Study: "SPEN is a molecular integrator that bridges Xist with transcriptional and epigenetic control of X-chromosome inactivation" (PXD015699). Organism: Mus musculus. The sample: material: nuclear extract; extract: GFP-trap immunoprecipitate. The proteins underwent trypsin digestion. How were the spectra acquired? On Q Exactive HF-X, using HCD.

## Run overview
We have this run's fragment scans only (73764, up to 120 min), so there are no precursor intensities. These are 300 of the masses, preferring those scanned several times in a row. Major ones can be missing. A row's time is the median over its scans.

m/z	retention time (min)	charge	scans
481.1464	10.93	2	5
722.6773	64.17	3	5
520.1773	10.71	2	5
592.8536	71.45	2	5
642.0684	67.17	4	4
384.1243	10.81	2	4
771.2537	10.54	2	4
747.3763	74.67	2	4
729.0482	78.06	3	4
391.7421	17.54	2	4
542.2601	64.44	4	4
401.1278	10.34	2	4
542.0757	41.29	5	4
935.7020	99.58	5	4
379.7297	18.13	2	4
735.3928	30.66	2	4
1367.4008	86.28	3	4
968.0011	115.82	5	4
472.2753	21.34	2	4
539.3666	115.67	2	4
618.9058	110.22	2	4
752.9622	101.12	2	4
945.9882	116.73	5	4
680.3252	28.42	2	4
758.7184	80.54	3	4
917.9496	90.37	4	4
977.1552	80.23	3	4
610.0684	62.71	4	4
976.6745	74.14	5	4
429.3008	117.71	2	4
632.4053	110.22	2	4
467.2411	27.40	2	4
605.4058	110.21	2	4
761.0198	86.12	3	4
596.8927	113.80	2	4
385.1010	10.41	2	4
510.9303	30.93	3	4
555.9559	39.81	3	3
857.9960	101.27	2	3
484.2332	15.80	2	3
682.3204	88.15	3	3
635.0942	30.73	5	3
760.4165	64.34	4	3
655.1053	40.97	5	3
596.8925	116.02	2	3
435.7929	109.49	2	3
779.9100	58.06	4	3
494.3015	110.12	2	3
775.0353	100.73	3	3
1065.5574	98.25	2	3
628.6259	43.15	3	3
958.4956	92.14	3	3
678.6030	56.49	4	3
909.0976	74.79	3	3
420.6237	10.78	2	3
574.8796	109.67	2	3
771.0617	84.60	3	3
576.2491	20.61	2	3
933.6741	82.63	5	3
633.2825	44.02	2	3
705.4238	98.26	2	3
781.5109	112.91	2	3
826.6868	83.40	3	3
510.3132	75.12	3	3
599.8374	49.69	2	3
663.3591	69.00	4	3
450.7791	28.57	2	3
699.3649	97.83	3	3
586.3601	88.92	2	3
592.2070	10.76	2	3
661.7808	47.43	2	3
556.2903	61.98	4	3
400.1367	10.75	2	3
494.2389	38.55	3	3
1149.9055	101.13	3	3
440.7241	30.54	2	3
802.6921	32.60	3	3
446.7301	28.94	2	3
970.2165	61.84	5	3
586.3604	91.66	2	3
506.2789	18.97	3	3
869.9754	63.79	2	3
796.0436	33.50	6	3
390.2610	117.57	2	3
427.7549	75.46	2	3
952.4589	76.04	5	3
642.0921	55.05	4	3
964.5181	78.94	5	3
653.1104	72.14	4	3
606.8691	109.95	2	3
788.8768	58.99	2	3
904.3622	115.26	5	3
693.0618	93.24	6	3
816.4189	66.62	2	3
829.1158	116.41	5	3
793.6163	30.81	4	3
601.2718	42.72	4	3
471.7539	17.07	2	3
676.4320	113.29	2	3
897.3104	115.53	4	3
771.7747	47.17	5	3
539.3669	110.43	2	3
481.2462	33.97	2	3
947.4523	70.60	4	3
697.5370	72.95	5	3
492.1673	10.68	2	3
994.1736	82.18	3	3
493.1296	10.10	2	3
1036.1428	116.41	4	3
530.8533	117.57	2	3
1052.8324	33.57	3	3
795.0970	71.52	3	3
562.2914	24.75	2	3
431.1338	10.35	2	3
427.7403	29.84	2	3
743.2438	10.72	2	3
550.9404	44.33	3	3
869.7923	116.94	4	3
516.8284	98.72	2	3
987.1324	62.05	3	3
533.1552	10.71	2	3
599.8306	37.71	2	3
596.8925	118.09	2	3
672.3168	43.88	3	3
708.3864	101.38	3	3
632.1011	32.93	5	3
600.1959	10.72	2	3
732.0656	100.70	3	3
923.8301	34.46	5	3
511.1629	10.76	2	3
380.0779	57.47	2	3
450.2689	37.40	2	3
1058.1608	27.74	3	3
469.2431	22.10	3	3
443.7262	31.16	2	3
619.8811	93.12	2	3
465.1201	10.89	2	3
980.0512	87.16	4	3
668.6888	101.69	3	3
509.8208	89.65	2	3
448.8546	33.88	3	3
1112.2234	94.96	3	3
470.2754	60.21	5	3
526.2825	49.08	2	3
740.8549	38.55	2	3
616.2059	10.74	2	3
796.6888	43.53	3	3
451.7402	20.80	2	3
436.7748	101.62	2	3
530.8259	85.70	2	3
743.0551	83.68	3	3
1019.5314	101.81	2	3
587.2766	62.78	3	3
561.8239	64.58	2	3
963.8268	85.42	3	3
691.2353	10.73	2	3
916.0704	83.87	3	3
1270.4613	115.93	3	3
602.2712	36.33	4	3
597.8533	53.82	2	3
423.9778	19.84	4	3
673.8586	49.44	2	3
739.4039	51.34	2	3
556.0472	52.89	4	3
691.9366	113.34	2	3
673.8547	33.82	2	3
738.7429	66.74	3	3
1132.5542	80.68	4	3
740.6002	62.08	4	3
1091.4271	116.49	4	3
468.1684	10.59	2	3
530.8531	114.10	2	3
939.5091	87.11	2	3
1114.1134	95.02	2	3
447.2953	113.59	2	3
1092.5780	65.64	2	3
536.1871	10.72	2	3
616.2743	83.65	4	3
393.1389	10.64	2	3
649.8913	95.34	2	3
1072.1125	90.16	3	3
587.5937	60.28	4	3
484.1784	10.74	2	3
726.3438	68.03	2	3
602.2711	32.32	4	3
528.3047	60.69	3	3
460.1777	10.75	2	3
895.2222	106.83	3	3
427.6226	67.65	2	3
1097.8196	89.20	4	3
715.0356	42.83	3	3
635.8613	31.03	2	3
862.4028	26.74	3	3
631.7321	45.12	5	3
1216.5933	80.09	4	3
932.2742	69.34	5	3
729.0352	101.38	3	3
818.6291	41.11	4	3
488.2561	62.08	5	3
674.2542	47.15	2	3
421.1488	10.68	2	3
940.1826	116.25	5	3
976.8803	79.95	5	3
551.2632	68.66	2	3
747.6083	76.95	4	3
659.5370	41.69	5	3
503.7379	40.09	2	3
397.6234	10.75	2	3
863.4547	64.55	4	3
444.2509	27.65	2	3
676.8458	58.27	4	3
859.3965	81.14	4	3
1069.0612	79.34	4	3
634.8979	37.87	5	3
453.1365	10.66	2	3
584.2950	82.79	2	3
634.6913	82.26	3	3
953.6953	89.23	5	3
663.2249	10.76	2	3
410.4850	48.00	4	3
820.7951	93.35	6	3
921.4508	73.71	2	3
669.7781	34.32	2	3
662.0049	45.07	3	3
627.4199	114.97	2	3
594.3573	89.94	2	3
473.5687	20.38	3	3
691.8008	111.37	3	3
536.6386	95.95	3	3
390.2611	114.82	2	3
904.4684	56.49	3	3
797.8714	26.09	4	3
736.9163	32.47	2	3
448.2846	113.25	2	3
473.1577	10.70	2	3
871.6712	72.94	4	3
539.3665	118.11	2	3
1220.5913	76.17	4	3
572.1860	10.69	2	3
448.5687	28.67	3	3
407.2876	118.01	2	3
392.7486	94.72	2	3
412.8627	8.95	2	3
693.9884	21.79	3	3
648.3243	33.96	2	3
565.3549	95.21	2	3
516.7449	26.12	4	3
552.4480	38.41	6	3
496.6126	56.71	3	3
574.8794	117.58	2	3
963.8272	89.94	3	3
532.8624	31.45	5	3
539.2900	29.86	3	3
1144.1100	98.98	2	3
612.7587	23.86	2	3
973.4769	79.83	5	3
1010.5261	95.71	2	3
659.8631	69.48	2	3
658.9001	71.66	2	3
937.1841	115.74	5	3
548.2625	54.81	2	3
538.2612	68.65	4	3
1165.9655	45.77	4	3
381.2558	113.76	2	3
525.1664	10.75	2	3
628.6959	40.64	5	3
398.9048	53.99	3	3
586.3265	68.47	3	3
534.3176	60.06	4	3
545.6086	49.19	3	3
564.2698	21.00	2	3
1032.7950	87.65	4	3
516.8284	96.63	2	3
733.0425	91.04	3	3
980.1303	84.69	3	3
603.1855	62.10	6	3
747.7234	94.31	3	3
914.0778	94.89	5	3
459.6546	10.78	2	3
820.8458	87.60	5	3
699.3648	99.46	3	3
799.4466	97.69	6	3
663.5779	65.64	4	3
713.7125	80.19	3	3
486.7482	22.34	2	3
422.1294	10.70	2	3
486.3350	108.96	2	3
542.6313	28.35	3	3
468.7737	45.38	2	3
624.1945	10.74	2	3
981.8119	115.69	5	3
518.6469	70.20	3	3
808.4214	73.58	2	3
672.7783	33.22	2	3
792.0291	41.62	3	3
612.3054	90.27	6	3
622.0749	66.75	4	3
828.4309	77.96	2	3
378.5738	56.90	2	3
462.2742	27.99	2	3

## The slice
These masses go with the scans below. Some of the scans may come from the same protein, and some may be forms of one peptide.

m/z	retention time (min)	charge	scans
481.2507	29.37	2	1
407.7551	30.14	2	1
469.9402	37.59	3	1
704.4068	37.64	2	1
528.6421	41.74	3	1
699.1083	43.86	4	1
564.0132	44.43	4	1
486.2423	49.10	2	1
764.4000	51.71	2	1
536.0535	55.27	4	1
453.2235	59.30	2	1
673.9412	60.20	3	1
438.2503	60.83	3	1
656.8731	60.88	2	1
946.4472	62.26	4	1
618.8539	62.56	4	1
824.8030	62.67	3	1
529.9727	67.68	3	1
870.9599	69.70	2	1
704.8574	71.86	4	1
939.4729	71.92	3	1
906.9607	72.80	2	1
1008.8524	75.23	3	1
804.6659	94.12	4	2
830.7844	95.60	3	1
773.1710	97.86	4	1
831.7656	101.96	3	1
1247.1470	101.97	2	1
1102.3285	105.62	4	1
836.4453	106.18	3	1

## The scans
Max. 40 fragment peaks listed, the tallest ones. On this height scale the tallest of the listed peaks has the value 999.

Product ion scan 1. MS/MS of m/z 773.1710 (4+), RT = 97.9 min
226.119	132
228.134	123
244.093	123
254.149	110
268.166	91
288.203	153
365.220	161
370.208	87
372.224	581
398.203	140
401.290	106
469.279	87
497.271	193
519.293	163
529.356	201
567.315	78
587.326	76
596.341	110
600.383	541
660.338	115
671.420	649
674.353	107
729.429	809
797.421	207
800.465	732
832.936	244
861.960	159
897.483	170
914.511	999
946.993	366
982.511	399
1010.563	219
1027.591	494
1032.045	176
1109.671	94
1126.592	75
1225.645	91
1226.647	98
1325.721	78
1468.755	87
What each peak is:
mz,ion
914.511,y8
800.465,y7
671.420,y6
600.383,y5
1027.591,y9
982.511,b19^2+
946.993,b18^2+
1010.563,y9-NH3
1032.045,b20^2+
897.483,y8-NH3
288.203,y2
228.134,int. LN
244.093,int. NE
401.290,y3
268.166,int. GLP
567.315,b6
Peptide matches:
1. EGLPVALEKHILGFDTGDAVLNEAAQILR: 90%
Protein: RNA transcription, translation and transport factor protein (RTRAF, Q9CQE8)
Probable co-eluting peptide: SGGPVVVLVQLEREEEVTGPVIAPLFPQK [z=4] - y3 372.224, b5 398.203, b6 497.271, y4 519.293, b7 596.341, y6 729.429, y10 1109.671

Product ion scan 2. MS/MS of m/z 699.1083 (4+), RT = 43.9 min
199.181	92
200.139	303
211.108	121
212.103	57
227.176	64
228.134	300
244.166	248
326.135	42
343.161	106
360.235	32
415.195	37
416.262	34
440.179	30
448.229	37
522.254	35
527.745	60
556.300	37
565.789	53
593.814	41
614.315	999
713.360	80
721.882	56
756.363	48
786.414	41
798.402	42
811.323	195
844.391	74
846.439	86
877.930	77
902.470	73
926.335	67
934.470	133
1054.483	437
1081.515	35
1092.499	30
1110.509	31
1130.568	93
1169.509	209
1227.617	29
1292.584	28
What each peak is:
mz,ion
211.108,b2-H2O
713.360,y12-NH3^2+
721.882,y12^2+
593.814,y10^2+
416.262,y3
1110.509,b10
1092.499,b10-H2O
Peptide matches:
1. LDGSHQELETLKQQAGQEQEKLQR: 60%
Protein: Outer kinetochore KNL1 complex subunit ZWINT (Zwint, Q9CQU5), if the peptide is right

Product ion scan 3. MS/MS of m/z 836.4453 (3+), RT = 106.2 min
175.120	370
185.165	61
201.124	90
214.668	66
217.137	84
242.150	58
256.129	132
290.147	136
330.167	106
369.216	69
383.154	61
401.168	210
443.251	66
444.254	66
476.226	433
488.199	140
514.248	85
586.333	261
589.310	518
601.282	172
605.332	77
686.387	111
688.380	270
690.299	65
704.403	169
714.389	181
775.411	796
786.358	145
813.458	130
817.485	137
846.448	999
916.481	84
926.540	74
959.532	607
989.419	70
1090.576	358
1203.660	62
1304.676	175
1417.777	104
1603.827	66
What each peak is:
mz,ion
846.448,y7
775.411,y6
959.532,y8
589.310,y4
476.226,y3
175.120,y1
1090.576,y9
688.380,y5
401.168,int. PTSD
1304.676,b13
704.403,b7
817.485,b8
290.147,y2
256.129,b3-H2O
686.387,b7-H2O
201.124,int. SL
369.216,b4-H2O
1603.827,y14
1203.660,y10
Peptide matches:
1. VSSLFGILSPTSDLMLASVLWDR: 99%
Protein: Nuclear pore complex protein Nup133 (Nup133, Q8R0G9)

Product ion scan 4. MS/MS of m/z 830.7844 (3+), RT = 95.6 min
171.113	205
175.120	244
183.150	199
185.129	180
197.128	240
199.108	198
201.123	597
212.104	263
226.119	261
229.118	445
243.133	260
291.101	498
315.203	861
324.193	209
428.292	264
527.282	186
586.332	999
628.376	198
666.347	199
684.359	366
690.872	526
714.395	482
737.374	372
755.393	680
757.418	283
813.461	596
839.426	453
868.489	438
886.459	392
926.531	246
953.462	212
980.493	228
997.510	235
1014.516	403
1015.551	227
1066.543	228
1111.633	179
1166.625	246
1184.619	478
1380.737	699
What each peak is:
mz,ion
315.203,y3
1380.737,y13
755.393,b8
201.123,a2
690.872,y13^2+
1184.619,y11
229.118,b2
868.489,b9
1014.516,y9
886.459,y8
737.374,b8-H2O
684.359,b7
757.418,y7
428.292,y4
243.133,int. LE
1166.625,y11-H2O
197.128,int. PV
1066.543,y21-NH3^2+
324.193,b3-H2O
171.113,int. GL
666.347,b7-H2O
628.376,y6
185.129,int. LA
Peptide matches:
1. EVLAEAAAILEPVGLQEEAELPAK: 99%
Protein: Outer kinetochore KNL1 complex subunit ZWINT (Zwint, Q9CQU5)

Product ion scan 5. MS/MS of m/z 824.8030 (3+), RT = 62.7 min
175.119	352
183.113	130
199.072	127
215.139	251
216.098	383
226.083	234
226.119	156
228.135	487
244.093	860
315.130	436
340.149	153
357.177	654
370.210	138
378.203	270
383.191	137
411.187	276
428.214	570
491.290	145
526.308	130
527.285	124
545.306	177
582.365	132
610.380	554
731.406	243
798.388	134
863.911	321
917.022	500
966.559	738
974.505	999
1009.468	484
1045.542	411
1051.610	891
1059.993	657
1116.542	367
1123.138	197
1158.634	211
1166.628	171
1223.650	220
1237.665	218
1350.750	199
What each peak is:
mz,ion
1051.610,y9
244.093,int. NE
966.559,y18^2+
357.177,b3
428.214,b4
610.380,y5
917.022,y17^2+
228.135,b2
315.130,int. NEA
216.098,int. NE-CO
411.187,b4-NH3
226.083,int. NE-H2O
1237.665,y11
1350.750,y12
1123.138,y21^2+
1166.628,y10
340.149,b3-NH3
370.210,int. AVQA
526.308,y9^2+
Peptide matches:
1. INEAIVAVQAIIADPKTDHRLGK: 90%
Protein: RNA transcription, translation and transport factor protein (RTRAF, Q9CQE8)

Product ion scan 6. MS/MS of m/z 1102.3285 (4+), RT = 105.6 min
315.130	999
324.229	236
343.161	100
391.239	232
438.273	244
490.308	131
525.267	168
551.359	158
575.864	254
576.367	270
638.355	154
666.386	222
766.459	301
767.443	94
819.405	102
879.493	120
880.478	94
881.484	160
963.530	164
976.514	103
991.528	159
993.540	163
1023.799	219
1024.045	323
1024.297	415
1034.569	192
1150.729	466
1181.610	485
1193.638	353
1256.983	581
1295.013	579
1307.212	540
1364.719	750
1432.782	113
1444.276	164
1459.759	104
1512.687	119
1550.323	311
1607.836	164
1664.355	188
What each peak is:
mz,ion
315.130,b3
1364.719,y36^3+
1256.983,y33^3+
1024.297,y36^4+ 13C2
1193.638,b11
1024.045,y36^4+ 13C
1550.323,y27^2+
766.459,y6
438.273,int. PLIN
324.229,int. PLI
391.239,y3
666.386,int. PLINLD
1023.799,y36^4+
1664.355,y29^2+
525.267,b5
1444.276,y25^2+
881.484,y7
991.528,y16-NH3^2+
551.359,int. PLINL
638.355,b6
490.308,y4
343.161,int. NLD
Peptide matches:
1. NAEPLINLDVNNPDFKAGVMALANLLQIQRHDDYLVMLK: 90%
Protein: RNA transcription, translation and transport factor protein (RTRAF, Q9CQE8)

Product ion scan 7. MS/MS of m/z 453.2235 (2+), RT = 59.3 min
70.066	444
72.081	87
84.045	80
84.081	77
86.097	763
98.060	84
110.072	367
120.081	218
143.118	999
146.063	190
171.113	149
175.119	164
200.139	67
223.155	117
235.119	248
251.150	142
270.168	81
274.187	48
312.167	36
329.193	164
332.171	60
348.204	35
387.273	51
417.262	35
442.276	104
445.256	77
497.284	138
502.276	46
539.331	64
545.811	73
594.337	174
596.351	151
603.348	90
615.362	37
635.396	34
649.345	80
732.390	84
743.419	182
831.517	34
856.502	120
What each peak is:
mz,ion
86.097,imm(L/I)
146.063,a1
175.119,y1
603.348,y5
72.081,imm(V)
732.390,y6
84.045,imm(E-H2O)
387.273,y3
274.187,y2
Peptide matches:
1. [Acetyl]-MESELVR: 99%
Protein: Origin recognition complex subunit 6 (Orc6, Q9WUJ8)
Probable co-eluting peptide: GLPPHLFGPLGPR [z=3] - b2 171.113, y3 329.193, y4 442.276, b5 502.276, y5 539.331, y6 596.351, b6 615.362, y7 743.419, y8 856.502

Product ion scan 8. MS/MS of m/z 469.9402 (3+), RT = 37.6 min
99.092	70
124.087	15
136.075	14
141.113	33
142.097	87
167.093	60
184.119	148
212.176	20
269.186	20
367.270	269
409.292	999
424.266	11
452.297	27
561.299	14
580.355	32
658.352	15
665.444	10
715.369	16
What each peak is:
mz,ion
580.355,b6
715.369,y7
658.352,y6
561.299,y5
424.266,b4
Peptide matches:
1. RGPLVGIGPTSTPR: 90%
Protein: Nuclear pore complex protein Nup133 (Nup133, Q8R0G9)

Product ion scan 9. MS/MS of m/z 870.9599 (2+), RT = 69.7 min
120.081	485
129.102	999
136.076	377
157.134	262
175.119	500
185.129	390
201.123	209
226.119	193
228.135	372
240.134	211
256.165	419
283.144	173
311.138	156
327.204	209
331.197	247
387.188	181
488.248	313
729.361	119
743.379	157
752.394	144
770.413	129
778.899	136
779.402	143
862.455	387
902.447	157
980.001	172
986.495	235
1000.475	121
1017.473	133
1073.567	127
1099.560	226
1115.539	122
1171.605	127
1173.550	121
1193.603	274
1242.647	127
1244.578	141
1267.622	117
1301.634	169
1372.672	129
What each peak is:
mz,ion
129.102,y1-H2O
256.165,b3
185.129,b2
862.455,parent-NH3^2+
157.134,a2
986.495,y8
240.134,y2-H2O
327.204,int. AALA
387.188,int. LASD
1301.634,y11
743.379,y13^2+
779.402,y14^2+ 13C
778.899,y14^2+
770.413,y6
1372.672,y12
Peptide matches:
1. LAALASDISEDRLQE[Dehydrated]K: 75%
2. LAALASDISED[Dehydrated]RLQEK: 10%
Positional isomers that this scan does not fully resolve.
Protein: Nuclear pore complex protein Nup133 (Nup133, Q8R0G9)

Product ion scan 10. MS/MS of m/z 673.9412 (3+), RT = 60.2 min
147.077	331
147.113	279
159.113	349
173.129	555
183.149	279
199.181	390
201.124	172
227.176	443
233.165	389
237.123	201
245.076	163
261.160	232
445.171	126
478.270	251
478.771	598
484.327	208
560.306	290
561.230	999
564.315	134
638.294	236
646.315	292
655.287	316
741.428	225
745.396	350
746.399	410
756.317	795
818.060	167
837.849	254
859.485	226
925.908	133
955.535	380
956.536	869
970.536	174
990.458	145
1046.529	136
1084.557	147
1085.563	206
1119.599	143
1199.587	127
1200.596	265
What each peak is:
mz,ion
756.317,y14^2+
655.287,y12^2+
837.849,y15^2+
245.076,b2
Peptide matches:
1. EDTYSDTCVDLGGE[Dehydrated]KM[Oxidation]CR: 15%
2. EDTYSDTCVD[Dehydrated]LGGEKM[Oxidation]CR: 15%
3. EDTYSDT[Dehydrated]CVDLGGEKM[Oxidation]CR: 10%
Positional isomers that this scan does not fully resolve.
Protein: Nuclear pore complex protein Nup133 (Nup133, Q8R0G9), if the peptide is right

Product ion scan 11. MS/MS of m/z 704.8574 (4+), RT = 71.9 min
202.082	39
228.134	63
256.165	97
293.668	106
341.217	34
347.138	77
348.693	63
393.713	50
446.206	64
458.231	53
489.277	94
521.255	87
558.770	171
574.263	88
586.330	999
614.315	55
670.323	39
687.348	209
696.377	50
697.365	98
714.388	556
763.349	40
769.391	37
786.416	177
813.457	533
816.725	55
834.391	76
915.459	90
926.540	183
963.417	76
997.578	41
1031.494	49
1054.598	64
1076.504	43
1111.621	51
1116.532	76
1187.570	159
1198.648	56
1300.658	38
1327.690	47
What each peak is:
mz,ion
1187.570,y10-NH3
256.165,b3
963.417,y8
816.725,y21^3+
1031.494,y17^2+
1076.504,y9
Peptide matches:
1. LAALASDISEDRLQEKIEAMAEQER: 90%
Protein: Nuclear pore complex protein Nup133 (Nup133, Q8R0G9)

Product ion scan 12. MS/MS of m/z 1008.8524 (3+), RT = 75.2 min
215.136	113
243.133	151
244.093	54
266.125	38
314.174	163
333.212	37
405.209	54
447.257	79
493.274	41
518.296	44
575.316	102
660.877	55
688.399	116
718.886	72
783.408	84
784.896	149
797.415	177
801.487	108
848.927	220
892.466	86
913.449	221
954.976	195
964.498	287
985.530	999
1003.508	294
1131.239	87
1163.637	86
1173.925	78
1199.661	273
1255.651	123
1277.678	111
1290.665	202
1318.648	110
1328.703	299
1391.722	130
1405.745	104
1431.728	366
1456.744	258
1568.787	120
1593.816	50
What each peak is:
mz,ion
985.530,y8
1431.728,b12
1328.703,y11
1199.661,y10
913.449,b15^2+
848.927,b14^2+
1290.665,y21^2+
954.976,b16-H2O^2+
797.415,y13^2+
314.174,b3
243.133,b2
784.896,b13^2+
1391.722,y23^2+
1568.787,b13
215.136,a2
1318.648,b11
405.209,y3
1593.816,y13
518.296,y4
493.274,y8^2+
266.125,int. HQ
Peptide matches:
1. IEAMAEQERFLLHQETLPEQLLTER: 90%
Protein: Nuclear pore complex protein Nup133 (Nup133, Q8R0G9)

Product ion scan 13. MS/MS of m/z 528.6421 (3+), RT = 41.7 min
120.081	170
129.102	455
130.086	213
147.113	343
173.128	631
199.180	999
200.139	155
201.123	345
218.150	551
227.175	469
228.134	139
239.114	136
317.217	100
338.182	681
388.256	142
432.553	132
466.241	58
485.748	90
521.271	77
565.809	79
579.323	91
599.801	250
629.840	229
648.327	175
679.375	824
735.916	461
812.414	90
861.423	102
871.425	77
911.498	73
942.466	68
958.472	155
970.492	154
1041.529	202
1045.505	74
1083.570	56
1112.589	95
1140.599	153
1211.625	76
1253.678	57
What each peak is:
mz,ion
199.180,a2
679.375,y12^2+
218.150,y2
227.175,b2
735.916,y13^2+
129.102,y1-H2O
201.123,y2-NH3
147.113,y1
629.840,y11^2+
130.086,y1-NH3
200.139,y2-H2O
388.256,y4
228.134,int. VQ
317.217,y3
565.809,y10^2+
Peptide matches:
1. ILVQERLTQDAVAK: 99%
Protein: RNA transcription, translation and transport factor protein (RTRAF, Q9CQE8)

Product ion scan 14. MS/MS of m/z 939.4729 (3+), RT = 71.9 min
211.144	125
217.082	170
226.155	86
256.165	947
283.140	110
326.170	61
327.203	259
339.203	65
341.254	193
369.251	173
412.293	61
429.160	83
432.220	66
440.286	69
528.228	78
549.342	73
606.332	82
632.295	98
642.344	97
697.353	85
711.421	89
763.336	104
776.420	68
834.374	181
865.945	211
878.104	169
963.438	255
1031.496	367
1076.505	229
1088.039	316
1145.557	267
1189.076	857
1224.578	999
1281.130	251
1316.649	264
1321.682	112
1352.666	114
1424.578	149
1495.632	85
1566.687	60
The same neutral mass as scan 11, at another charge and at about the same time. Shared peaks include scan 11's b3, y9 and y17^2+.
What each peak is:
mz,ion
1224.578,y21^2+
256.165,b3
1189.076,y20^2+
1031.496,y17^2+
1088.039,y18^2+
1145.557,y19^2+
1316.649,y23^2+
327.203,int. AALA
1281.130,y22^2+
1076.505,y9
865.945,y14^2+
341.254,a4
834.374,y7
369.251,b4
217.082,int. SE
878.104,y23^3+
763.336,y6
632.295,y5
642.344,b7
440.286,b5
432.220,y3
412.293,a5
Peptide matches:
1. LAALASDISEDRLQEKIEAMAEQER: 99%
Protein: Nuclear pore complex protein Nup133 (Nup133, Q8R0G9)

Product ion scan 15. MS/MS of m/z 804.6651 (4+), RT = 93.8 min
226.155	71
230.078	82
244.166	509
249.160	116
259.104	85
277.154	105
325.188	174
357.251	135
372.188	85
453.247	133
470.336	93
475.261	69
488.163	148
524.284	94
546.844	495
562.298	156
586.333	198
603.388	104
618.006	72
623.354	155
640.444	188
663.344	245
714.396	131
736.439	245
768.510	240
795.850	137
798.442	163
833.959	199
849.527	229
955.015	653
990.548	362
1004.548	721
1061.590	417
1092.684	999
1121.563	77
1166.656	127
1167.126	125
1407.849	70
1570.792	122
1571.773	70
What each peak is:
mz,ion
663.344,y7
833.959,b16^2+
562.298,y6
453.247,b5-H2O
372.188,b4
259.104,b3
1121.563,y11
475.261,y5
Peptide matches:
1. NSGLVSVTPRENVSLLAEDLEESLTSSVGGR: 60%
Protein: Nuclear pore complex protein Nup133 (Nup133, Q8R0G9), if the peptide is right

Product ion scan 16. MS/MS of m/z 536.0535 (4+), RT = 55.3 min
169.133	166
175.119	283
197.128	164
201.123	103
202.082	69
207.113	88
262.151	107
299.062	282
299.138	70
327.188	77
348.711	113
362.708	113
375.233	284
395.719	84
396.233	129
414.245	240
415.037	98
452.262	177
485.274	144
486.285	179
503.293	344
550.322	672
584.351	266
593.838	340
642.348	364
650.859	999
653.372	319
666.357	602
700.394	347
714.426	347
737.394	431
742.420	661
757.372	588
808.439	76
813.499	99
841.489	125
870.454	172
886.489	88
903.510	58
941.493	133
What each peak is:
mz,ion
650.859,y12^2+
550.322,y10^2+
742.420,b8
642.348,y12-NH3^2+
714.426,a8
700.394,y13^2+
593.838,y11^2+
653.372,b7-H2O
175.119,y1
584.351,b6
414.245,b4
452.262,y8^2+
169.133,int. PV-CO
197.128,int. PV
841.489,b9
362.708,b8-H2O^2+
201.123,int. LS
813.499,a9
886.489,y8-NH3
395.719,y7^2+
327.188,b7-H2O^2+
202.082,int. NS
903.510,y8
Peptide matches:
1. RGLSLGSAVNSPVLFSPAGRR: 90%
Protein: Nuclear pore complex protein Nup133 (Nup133, Q8R0G9)
Probable co-eluting peptide: KLEAAEDIAYQLSR [z=3] - y2 262.151, y3 375.233, y4 503.293, y5 666.357, y6 737.394, b7 757.372, b8 870.454, b9 941.493

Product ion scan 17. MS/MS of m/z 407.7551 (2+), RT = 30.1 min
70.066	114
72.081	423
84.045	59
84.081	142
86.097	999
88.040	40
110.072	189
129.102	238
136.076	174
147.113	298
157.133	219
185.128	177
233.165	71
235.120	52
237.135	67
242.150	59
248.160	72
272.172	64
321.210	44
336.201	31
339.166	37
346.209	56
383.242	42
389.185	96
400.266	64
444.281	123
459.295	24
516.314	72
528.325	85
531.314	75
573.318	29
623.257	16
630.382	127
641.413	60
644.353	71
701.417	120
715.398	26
What each peak is:
mz,ion
86.097,imm(L/I)
72.081,imm(V)
147.113,y1
129.102,y1-H2O
157.133,a2
185.128,b2
84.081,imm(K-NH3)
630.382,y6
444.281,y4
701.417,y7
70.066,imm(P)
531.314,y5
248.160,y2
Peptide matches:
1. IAVSPVTK: 99%
Protein: Nuclear pore complex protein Nup133 (Nup133, Q8R0G9)

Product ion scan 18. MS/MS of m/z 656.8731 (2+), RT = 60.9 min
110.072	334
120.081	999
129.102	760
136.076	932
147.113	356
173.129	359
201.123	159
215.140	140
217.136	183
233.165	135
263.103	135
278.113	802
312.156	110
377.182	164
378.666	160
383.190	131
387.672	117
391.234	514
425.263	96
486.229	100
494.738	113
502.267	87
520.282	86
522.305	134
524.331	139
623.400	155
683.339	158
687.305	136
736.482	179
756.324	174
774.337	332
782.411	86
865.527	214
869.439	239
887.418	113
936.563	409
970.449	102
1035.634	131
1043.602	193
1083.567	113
What each peak is:
mz,ion
136.076,imm(Y)
278.113,b2
936.563,y8
110.072,imm(H)
865.527,y7
736.482,y6
377.182,b3
623.400,y5
524.331,y4
1035.634,y9
425.263,y3
Peptide matches:
1. YNVAELVVHIR: 99%
Protein: Kinetochore protein Nuf2 (Nuf2, Q99P69)
Probable co-eluting peptide: REAESNSITLSVYEPFK [z=3] - y1 147.113, y3 391.234, b4 486.229, y5 683.339, b6 687.305, b7 774.337, y6 782.411, y7 869.439, b8 887.418, y9 1083.567

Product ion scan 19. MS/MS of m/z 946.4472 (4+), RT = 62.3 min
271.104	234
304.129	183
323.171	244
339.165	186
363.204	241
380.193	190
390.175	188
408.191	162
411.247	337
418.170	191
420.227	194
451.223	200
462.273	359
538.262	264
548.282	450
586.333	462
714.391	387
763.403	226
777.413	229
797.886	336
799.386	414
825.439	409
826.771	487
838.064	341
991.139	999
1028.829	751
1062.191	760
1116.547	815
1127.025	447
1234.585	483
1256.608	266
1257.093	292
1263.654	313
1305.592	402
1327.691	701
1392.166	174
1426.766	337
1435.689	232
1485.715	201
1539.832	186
What each peak is:
mz,ion
1116.547,y28^3+
1062.191,y27^3+
1234.585,y20^2+
1127.025,y18^2+
799.386,y6
411.247,y3
797.886,y13^2+
271.104,b4-H2O
1485.715,y25^2+
418.170,b5-H2O
Peptide matches:
1. GGSSFYTLTSSNISKWELDDSSEKQVHSWDVHR: 90%
Protein: Nuclear pore complex protein Nup133 (Nup133, Q8R0G9)

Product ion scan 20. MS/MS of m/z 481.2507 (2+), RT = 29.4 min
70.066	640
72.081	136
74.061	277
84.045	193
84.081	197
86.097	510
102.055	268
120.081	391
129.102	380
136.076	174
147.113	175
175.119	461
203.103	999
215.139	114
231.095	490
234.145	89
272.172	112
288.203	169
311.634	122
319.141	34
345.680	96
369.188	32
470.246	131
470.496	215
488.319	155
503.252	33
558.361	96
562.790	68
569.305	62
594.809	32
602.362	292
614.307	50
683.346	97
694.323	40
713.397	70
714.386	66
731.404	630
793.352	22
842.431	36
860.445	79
What each peak is:
mz,ion
203.103,a2
731.404,y6
86.097,imm(L/I)
231.095,b2
175.119,y1
602.362,y5
74.061,a1
102.055,imm(E)
84.045,imm(E-H2O)
288.203,y2
488.319,y4
860.445,y7
713.397,y6-H2O
842.431,y7-H2O
Peptide matches:
1. TEENSLIR: 99%
Protein: Kinetochore protein Nuf2 (Nuf2, Q99P69)

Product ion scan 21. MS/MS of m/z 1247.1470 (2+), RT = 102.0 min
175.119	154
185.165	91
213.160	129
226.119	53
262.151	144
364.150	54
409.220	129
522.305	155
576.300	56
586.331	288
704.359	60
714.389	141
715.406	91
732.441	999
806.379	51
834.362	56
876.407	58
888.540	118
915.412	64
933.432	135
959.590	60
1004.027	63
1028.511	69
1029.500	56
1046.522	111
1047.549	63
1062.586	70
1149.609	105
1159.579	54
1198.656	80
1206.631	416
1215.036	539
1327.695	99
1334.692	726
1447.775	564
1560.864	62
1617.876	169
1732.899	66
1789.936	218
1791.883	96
What each peak is:
mz,ion
732.441,y6
1334.692,y14
1447.775,y15
1206.631,y12
1789.936,y19
1617.876,y17
522.305,y4
175.119,y1
262.151,y2
933.432,b9
409.220,y3
213.160,b2
888.540,y8
1046.522,b10
1149.609,y11
715.406,y6-NH3
185.165,a2
1062.586,y10
1028.511,b10-H2O
1732.899,y18
915.412,b9-H2O
1560.864,y16
704.359,b6
876.407,b8
576.300,b5
1029.500,b10-NH3
364.150,int. FDT
Peptide matches:
1. IVFDTQGDGILGAGSCAGVPILFSR: 99%
Protein: Nuclear pore complex protein Nup133 (Nup133, Q8R0G9)

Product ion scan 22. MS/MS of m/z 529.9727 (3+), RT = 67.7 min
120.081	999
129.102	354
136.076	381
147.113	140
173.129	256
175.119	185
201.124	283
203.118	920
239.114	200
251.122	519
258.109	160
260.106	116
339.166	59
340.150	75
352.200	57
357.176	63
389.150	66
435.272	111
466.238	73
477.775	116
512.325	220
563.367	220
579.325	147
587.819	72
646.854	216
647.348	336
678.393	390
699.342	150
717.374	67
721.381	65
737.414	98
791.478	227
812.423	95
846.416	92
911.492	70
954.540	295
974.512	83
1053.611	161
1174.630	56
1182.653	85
What each peak is:
mz,ion
129.102,y1-H2O
201.124,b2
173.129,a2
147.113,y1
737.414,y13^2+
846.416,y7
974.512,y8
587.819,y10^2+
717.374,y6
1174.630,y10
Peptide matches:
1. LSLVSLKEVEDNLK selected as M+1: 90%
Protein: Kinetochore protein Nuf2 (Nuf2, Q99P69)

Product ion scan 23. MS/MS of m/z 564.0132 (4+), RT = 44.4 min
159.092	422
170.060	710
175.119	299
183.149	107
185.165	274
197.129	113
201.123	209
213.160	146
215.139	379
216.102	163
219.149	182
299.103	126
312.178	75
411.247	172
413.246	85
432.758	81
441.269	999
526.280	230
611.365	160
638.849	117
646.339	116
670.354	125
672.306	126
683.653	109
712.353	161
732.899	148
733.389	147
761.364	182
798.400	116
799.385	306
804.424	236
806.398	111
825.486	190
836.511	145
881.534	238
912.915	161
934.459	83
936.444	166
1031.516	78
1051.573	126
What each peak is:
mz,ion
159.092,imm(W)
799.385,y6
175.119,y1
411.247,y3
936.444,y7
712.353,y5
912.915,y15^2+
646.339,y10^2+
312.178,y2
Peptide matches:
1. WELDDSSEKQVHSWDVHR: 99%
Protein: Nuclear pore complex protein Nup133 (Nup133, Q8R0G9)

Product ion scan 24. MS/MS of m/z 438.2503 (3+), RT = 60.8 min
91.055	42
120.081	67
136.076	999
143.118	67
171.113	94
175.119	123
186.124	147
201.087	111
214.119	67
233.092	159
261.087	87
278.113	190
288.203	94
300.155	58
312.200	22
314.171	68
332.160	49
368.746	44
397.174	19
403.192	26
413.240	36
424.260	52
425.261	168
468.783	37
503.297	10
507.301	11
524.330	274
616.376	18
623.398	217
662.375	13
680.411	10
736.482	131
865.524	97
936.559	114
Same neutral mass as scan 18, in a different charge state and at about the same time. Shared peaks include scan 18's b2, y3, y4, y5, y6, y7 and y8.
What each peak is:
mz,ion
136.076,imm(Y)
524.330,y4
623.398,y5
278.113,b2
425.261,y3
186.124,int. NV-CO
736.482,y6
175.119,y1
936.559,y8
201.087,int. AE
865.524,y7
171.113,int. VA
288.203,y2
261.087,b2-NH3
314.171,int. AEL
143.118,int. VA-CO
214.119,int. NV
300.155,int. VAE
424.260,y7-H2O^2+
368.746,y6^2+
468.783,y8^2+
413.240,int. VAEL
312.200,y5^2+
507.301,y4-NH3
Peptide matches:
1. YNVAELVVHIR: 99%
Protein: Kinetochore protein Nuf2 (Nuf2, Q99P69)

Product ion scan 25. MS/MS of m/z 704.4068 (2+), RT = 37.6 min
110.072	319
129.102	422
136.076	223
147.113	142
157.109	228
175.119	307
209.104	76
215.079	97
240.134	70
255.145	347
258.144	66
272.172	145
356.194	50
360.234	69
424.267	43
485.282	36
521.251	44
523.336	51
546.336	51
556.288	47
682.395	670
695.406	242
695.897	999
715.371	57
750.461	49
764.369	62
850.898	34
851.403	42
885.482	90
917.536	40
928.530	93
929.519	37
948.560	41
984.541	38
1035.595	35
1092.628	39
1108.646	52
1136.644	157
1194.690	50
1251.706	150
What each peak is:
mz,ion
695.897,parent-NH3^2+
255.145,y2-NH3
175.119,y1
695.406,parent-H2O^2+
157.109,y1-H2O
1136.644,b12
1251.706,y13
272.172,y2
885.482,y9
715.371,y7
1108.646,a12
523.336,b5
1194.690,y12
356.194,y3-NH3
750.461,b8
424.267,b4
948.560,b10
984.541,y10
1035.595,b11
Peptide matches:
1. RGPLVGIGPTSTPR: 99%
Protein: Nuclear pore complex protein Nup133 (Nup133, Q8R0G9)

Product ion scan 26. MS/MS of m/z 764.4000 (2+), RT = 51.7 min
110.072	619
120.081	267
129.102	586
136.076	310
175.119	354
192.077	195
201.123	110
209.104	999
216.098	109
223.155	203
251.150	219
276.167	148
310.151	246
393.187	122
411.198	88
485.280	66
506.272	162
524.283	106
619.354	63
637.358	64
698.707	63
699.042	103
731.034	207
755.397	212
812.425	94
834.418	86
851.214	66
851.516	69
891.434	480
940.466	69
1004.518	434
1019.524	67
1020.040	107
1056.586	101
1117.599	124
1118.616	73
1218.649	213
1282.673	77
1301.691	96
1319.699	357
What each peak is:
mz,ion
209.104,b2
110.072,imm(H)
891.434,y8
1004.518,y9
1319.699,y12
175.119,y1
310.151,b3
1218.649,y11
755.397,parent-H2O^2+
506.272,b5-H2O
276.167,y2
1117.599,y10
393.187,b4-H2O
524.283,b5
1301.691,y12-H2O
411.198,b4
834.418,y7
619.354,b6-H2O
Peptide matches:
1. AHTTLLGLANMETR: 99%
Protein: Nuclear pore complex protein Nup133 (Nup133, Q8R0G9)

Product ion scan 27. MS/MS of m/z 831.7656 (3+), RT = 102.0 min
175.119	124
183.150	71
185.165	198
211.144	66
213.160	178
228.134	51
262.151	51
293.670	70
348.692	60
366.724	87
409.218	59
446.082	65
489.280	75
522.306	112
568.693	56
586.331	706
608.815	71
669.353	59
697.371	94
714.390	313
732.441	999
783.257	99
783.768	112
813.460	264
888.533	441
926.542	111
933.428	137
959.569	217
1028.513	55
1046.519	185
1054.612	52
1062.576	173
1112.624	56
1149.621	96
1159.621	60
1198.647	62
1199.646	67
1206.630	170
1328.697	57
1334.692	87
The same neutral mass as scan 21, in a different charge state and at about the same time. Recurring here: that scan's y3, y4, y6, y8, y10, y11, y12 and y14.
What each peak is:
mz,ion
732.441,y6
888.533,y8
959.569,y9
185.165,a2
1046.519,b10
213.160,b2
1062.576,y10
1206.630,y12
933.428,b9
175.119,y1
522.306,y4
1149.621,y11
1334.692,y14
366.724,y6^2+
183.150,int. PI-CO
211.144,int. PI
409.218,y3
1028.513,b10-H2O
262.151,y2
228.134,int. AGV
Peptide matches:
1. IVFDTQGDGILGAGSCAGVPILFSR: 99%
Protein: Nuclear pore complex protein Nup133 (Nup133, Q8R0G9)

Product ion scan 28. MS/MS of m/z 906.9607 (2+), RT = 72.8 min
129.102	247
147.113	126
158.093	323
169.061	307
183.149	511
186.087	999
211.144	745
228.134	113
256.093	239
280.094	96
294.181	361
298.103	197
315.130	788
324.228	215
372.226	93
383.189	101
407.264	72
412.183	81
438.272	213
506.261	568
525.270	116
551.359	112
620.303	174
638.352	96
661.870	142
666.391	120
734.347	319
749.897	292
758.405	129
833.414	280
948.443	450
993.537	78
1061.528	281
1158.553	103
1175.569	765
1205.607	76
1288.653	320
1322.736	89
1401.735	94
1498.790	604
Relative to scan 6, the neutral mass is about 2593.38 Da lighter. Shared peaks include that scan's b3, b5 and b6.
What each peak is:
mz,ion
186.087,b2
315.130,b3
1175.569,y10
211.144,int. PL
1498.790,y13
506.261,y4
183.149,int. PL-CO
948.443,y8
294.181,y2
158.093,a2
1288.653,y11
734.347,y6
169.061,b2-NH3
749.897,y13^2+
1061.528,y9
833.414,y7
129.102,y1-H2O
324.228,int. PLI
438.272,int. PLIN
298.103,b3-NH3
620.303,y5
147.113,y1
525.270,b5
228.134,int. IN
551.359,int. PLINL
638.352,b6
1401.735,y12
412.183,b4
Peptide matches:
1. NAEPLINLDVNNPDFK: 99%
Protein: RNA transcription, translation and transport factor protein (RTRAF, Q9CQE8)

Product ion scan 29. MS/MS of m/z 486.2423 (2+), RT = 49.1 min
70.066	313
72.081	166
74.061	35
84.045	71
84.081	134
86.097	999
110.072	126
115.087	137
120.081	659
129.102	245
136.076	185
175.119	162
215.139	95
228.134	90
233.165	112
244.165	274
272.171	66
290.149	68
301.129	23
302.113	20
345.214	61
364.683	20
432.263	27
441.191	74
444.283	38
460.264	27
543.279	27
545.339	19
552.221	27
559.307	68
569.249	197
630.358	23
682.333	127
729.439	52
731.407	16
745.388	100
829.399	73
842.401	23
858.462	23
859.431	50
What each peak is:
mz,ion
86.097,imm(L/I)
120.081,imm(F)
569.249,y4
136.076,imm(Y)
175.119,y1
115.087,a2
682.333,y5
441.191,y3
829.399,y6
84.045,imm(Q-NH3)
290.149,b3
552.221,y4-NH3
Peptide matches:
1. AAFLQYCR: 99%
Protein: Nuclear pore complex protein Nup133 (Nup133, Q8R0G9)

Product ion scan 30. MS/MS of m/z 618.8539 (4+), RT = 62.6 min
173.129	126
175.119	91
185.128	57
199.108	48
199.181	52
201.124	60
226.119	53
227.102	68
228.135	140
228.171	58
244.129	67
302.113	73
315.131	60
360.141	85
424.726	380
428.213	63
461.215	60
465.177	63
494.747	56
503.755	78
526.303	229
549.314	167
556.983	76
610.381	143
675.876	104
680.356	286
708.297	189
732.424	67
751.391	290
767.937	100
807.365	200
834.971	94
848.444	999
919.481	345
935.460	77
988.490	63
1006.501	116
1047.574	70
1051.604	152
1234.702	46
The same neutral mass as scan 5, in a different charge state and at about the same time. The peaks in common include scan 5's b2, b4, y5, y9 and y9^2+.
What each peak is:
mz,ion
526.303,y9^2+
1051.604,y9
610.381,y5
228.135,b2
675.876,y12^2+
767.937,y14^2+
732.424,y13^2+
428.213,b4
Peptide matches:
1. INEAIVAVQAIIADPKTDHRLGK: 90%
Protein: RNA transcription, translation and transport factor protein (RTRAF, Q9CQE8)
Probable co-eluting peptide: KDWYDVKAPAMFNIR [z=3] - y1 175.119, b2 244.129, y4 549.314, y5 680.356, b5 708.297, y6 751.391, b6 807.365, y7 848.444, y8 919.481, b7 935.460, b8 1006.501, y9 1047.574

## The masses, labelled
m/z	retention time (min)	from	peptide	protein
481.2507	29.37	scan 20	TEENSLIR	Nuf2
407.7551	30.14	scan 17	IAVSPVTK	Nup133
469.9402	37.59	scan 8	RGPLVGIGPTSTPR	Nup133
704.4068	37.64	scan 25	RGPLVGIGPTSTPR	Nup133
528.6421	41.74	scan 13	ILVQERLTQDAVAK	RTRAF
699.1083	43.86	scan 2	LDGSHQELETLKQQAGQEQEKLQR (uncertain)	Zwint, if the peptide is right
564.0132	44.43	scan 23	WELDDSSEKQVHSWDVHR	Nup133
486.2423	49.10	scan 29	AAFLQYCR	Nup133
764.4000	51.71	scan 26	AHTTLLGLANMETR	Nup133
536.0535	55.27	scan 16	RGLSLGSAVNSPVLFSPAGRR	Nup133
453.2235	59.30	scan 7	[Acetyl]-MESELVR	Orc6
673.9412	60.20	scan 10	EDTYSDTCVDLGGE[Dehydrated]KM[Oxidation]CR (only a guess)	Nup133, if the peptide is right
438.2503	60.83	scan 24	YNVAELVVHIR	Nuf2
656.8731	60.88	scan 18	YNVAELVVHIR	Nuf2
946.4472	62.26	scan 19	GGSSFYTLTSSNISKWELDDSSEKQVHSWDVHR	Nup133
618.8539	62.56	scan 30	INEAIVAVQAIIADPKTDHRLGK	RTRAF
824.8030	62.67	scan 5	INEAIVAVQAIIADPKTDHRLGK	RTRAF
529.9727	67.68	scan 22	LSLVSLKEVEDNLK selected as M+1	Nuf2
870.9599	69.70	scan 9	LAALASDISEDRLQE[Dehydrated]K (site uncertain)	Nup133
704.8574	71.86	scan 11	LAALASDISEDRLQEKIEAMAEQER	Nup133
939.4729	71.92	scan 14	LAALASDISEDRLQEKIEAMAEQER	Nup133
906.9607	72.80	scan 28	NAEPLINLDVNNPDFK	RTRAF
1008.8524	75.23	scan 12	IEAMAEQERFLLHQETLPEQLLTER	Nup133
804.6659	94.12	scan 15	NSGLVSVTPRENVSLLAEDLEESLTSSVGGR (uncertain)	Nup133, if the peptide is right
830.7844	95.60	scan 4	EVLAEAAAILEPVGLQEEAELPAK	Zwint
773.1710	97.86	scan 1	EGLPVALEKHILGFDTGDAVLNEAAQILR	RTRAF
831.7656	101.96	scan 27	IVFDTQGDGILGAGSCAGVPILFSR	Nup133
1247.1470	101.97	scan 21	IVFDTQGDGILGAGSCAGVPILFSR	Nup133
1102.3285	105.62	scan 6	NAEPLINLDVNNPDFKAGVMALANLLQIQRHDDYLVMLK	RTRAF
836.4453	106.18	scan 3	VSSLFGILSPTSDLMLASVLWDR	Nup133

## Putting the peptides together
- Scans 1, 5, 6, 13, 28 and 30: 5 peptides of RNA transcription, translation and transport factor protein (RTRAF, Q9CQE8). These scans cover residues 116-154, 158-171, 177-205 and 219-241 of its 244 residues.
- Scans 3, 8, 9, 11, 12, 14, 16, 17, 19, 21, 23, 25, 26, 27 and 29: 12 peptides of Nuclear pore complex protein Nup133 (Nup133, Q8R0G9). These scans cover residues 17-30, 34-54, 127-134, 258-313, 441-465, 523-530, 948-961 and 975-1015 of its 1155 residues. Scans 10 and 15 may belong here too.
- Scans 18, 20, 22 and 24: 3 peptides of Kinetochore protein Nuf2 (Nuf2, Q99P69). These scans cover residues 9-19, 228-241 and 336-343 of its 463 residues.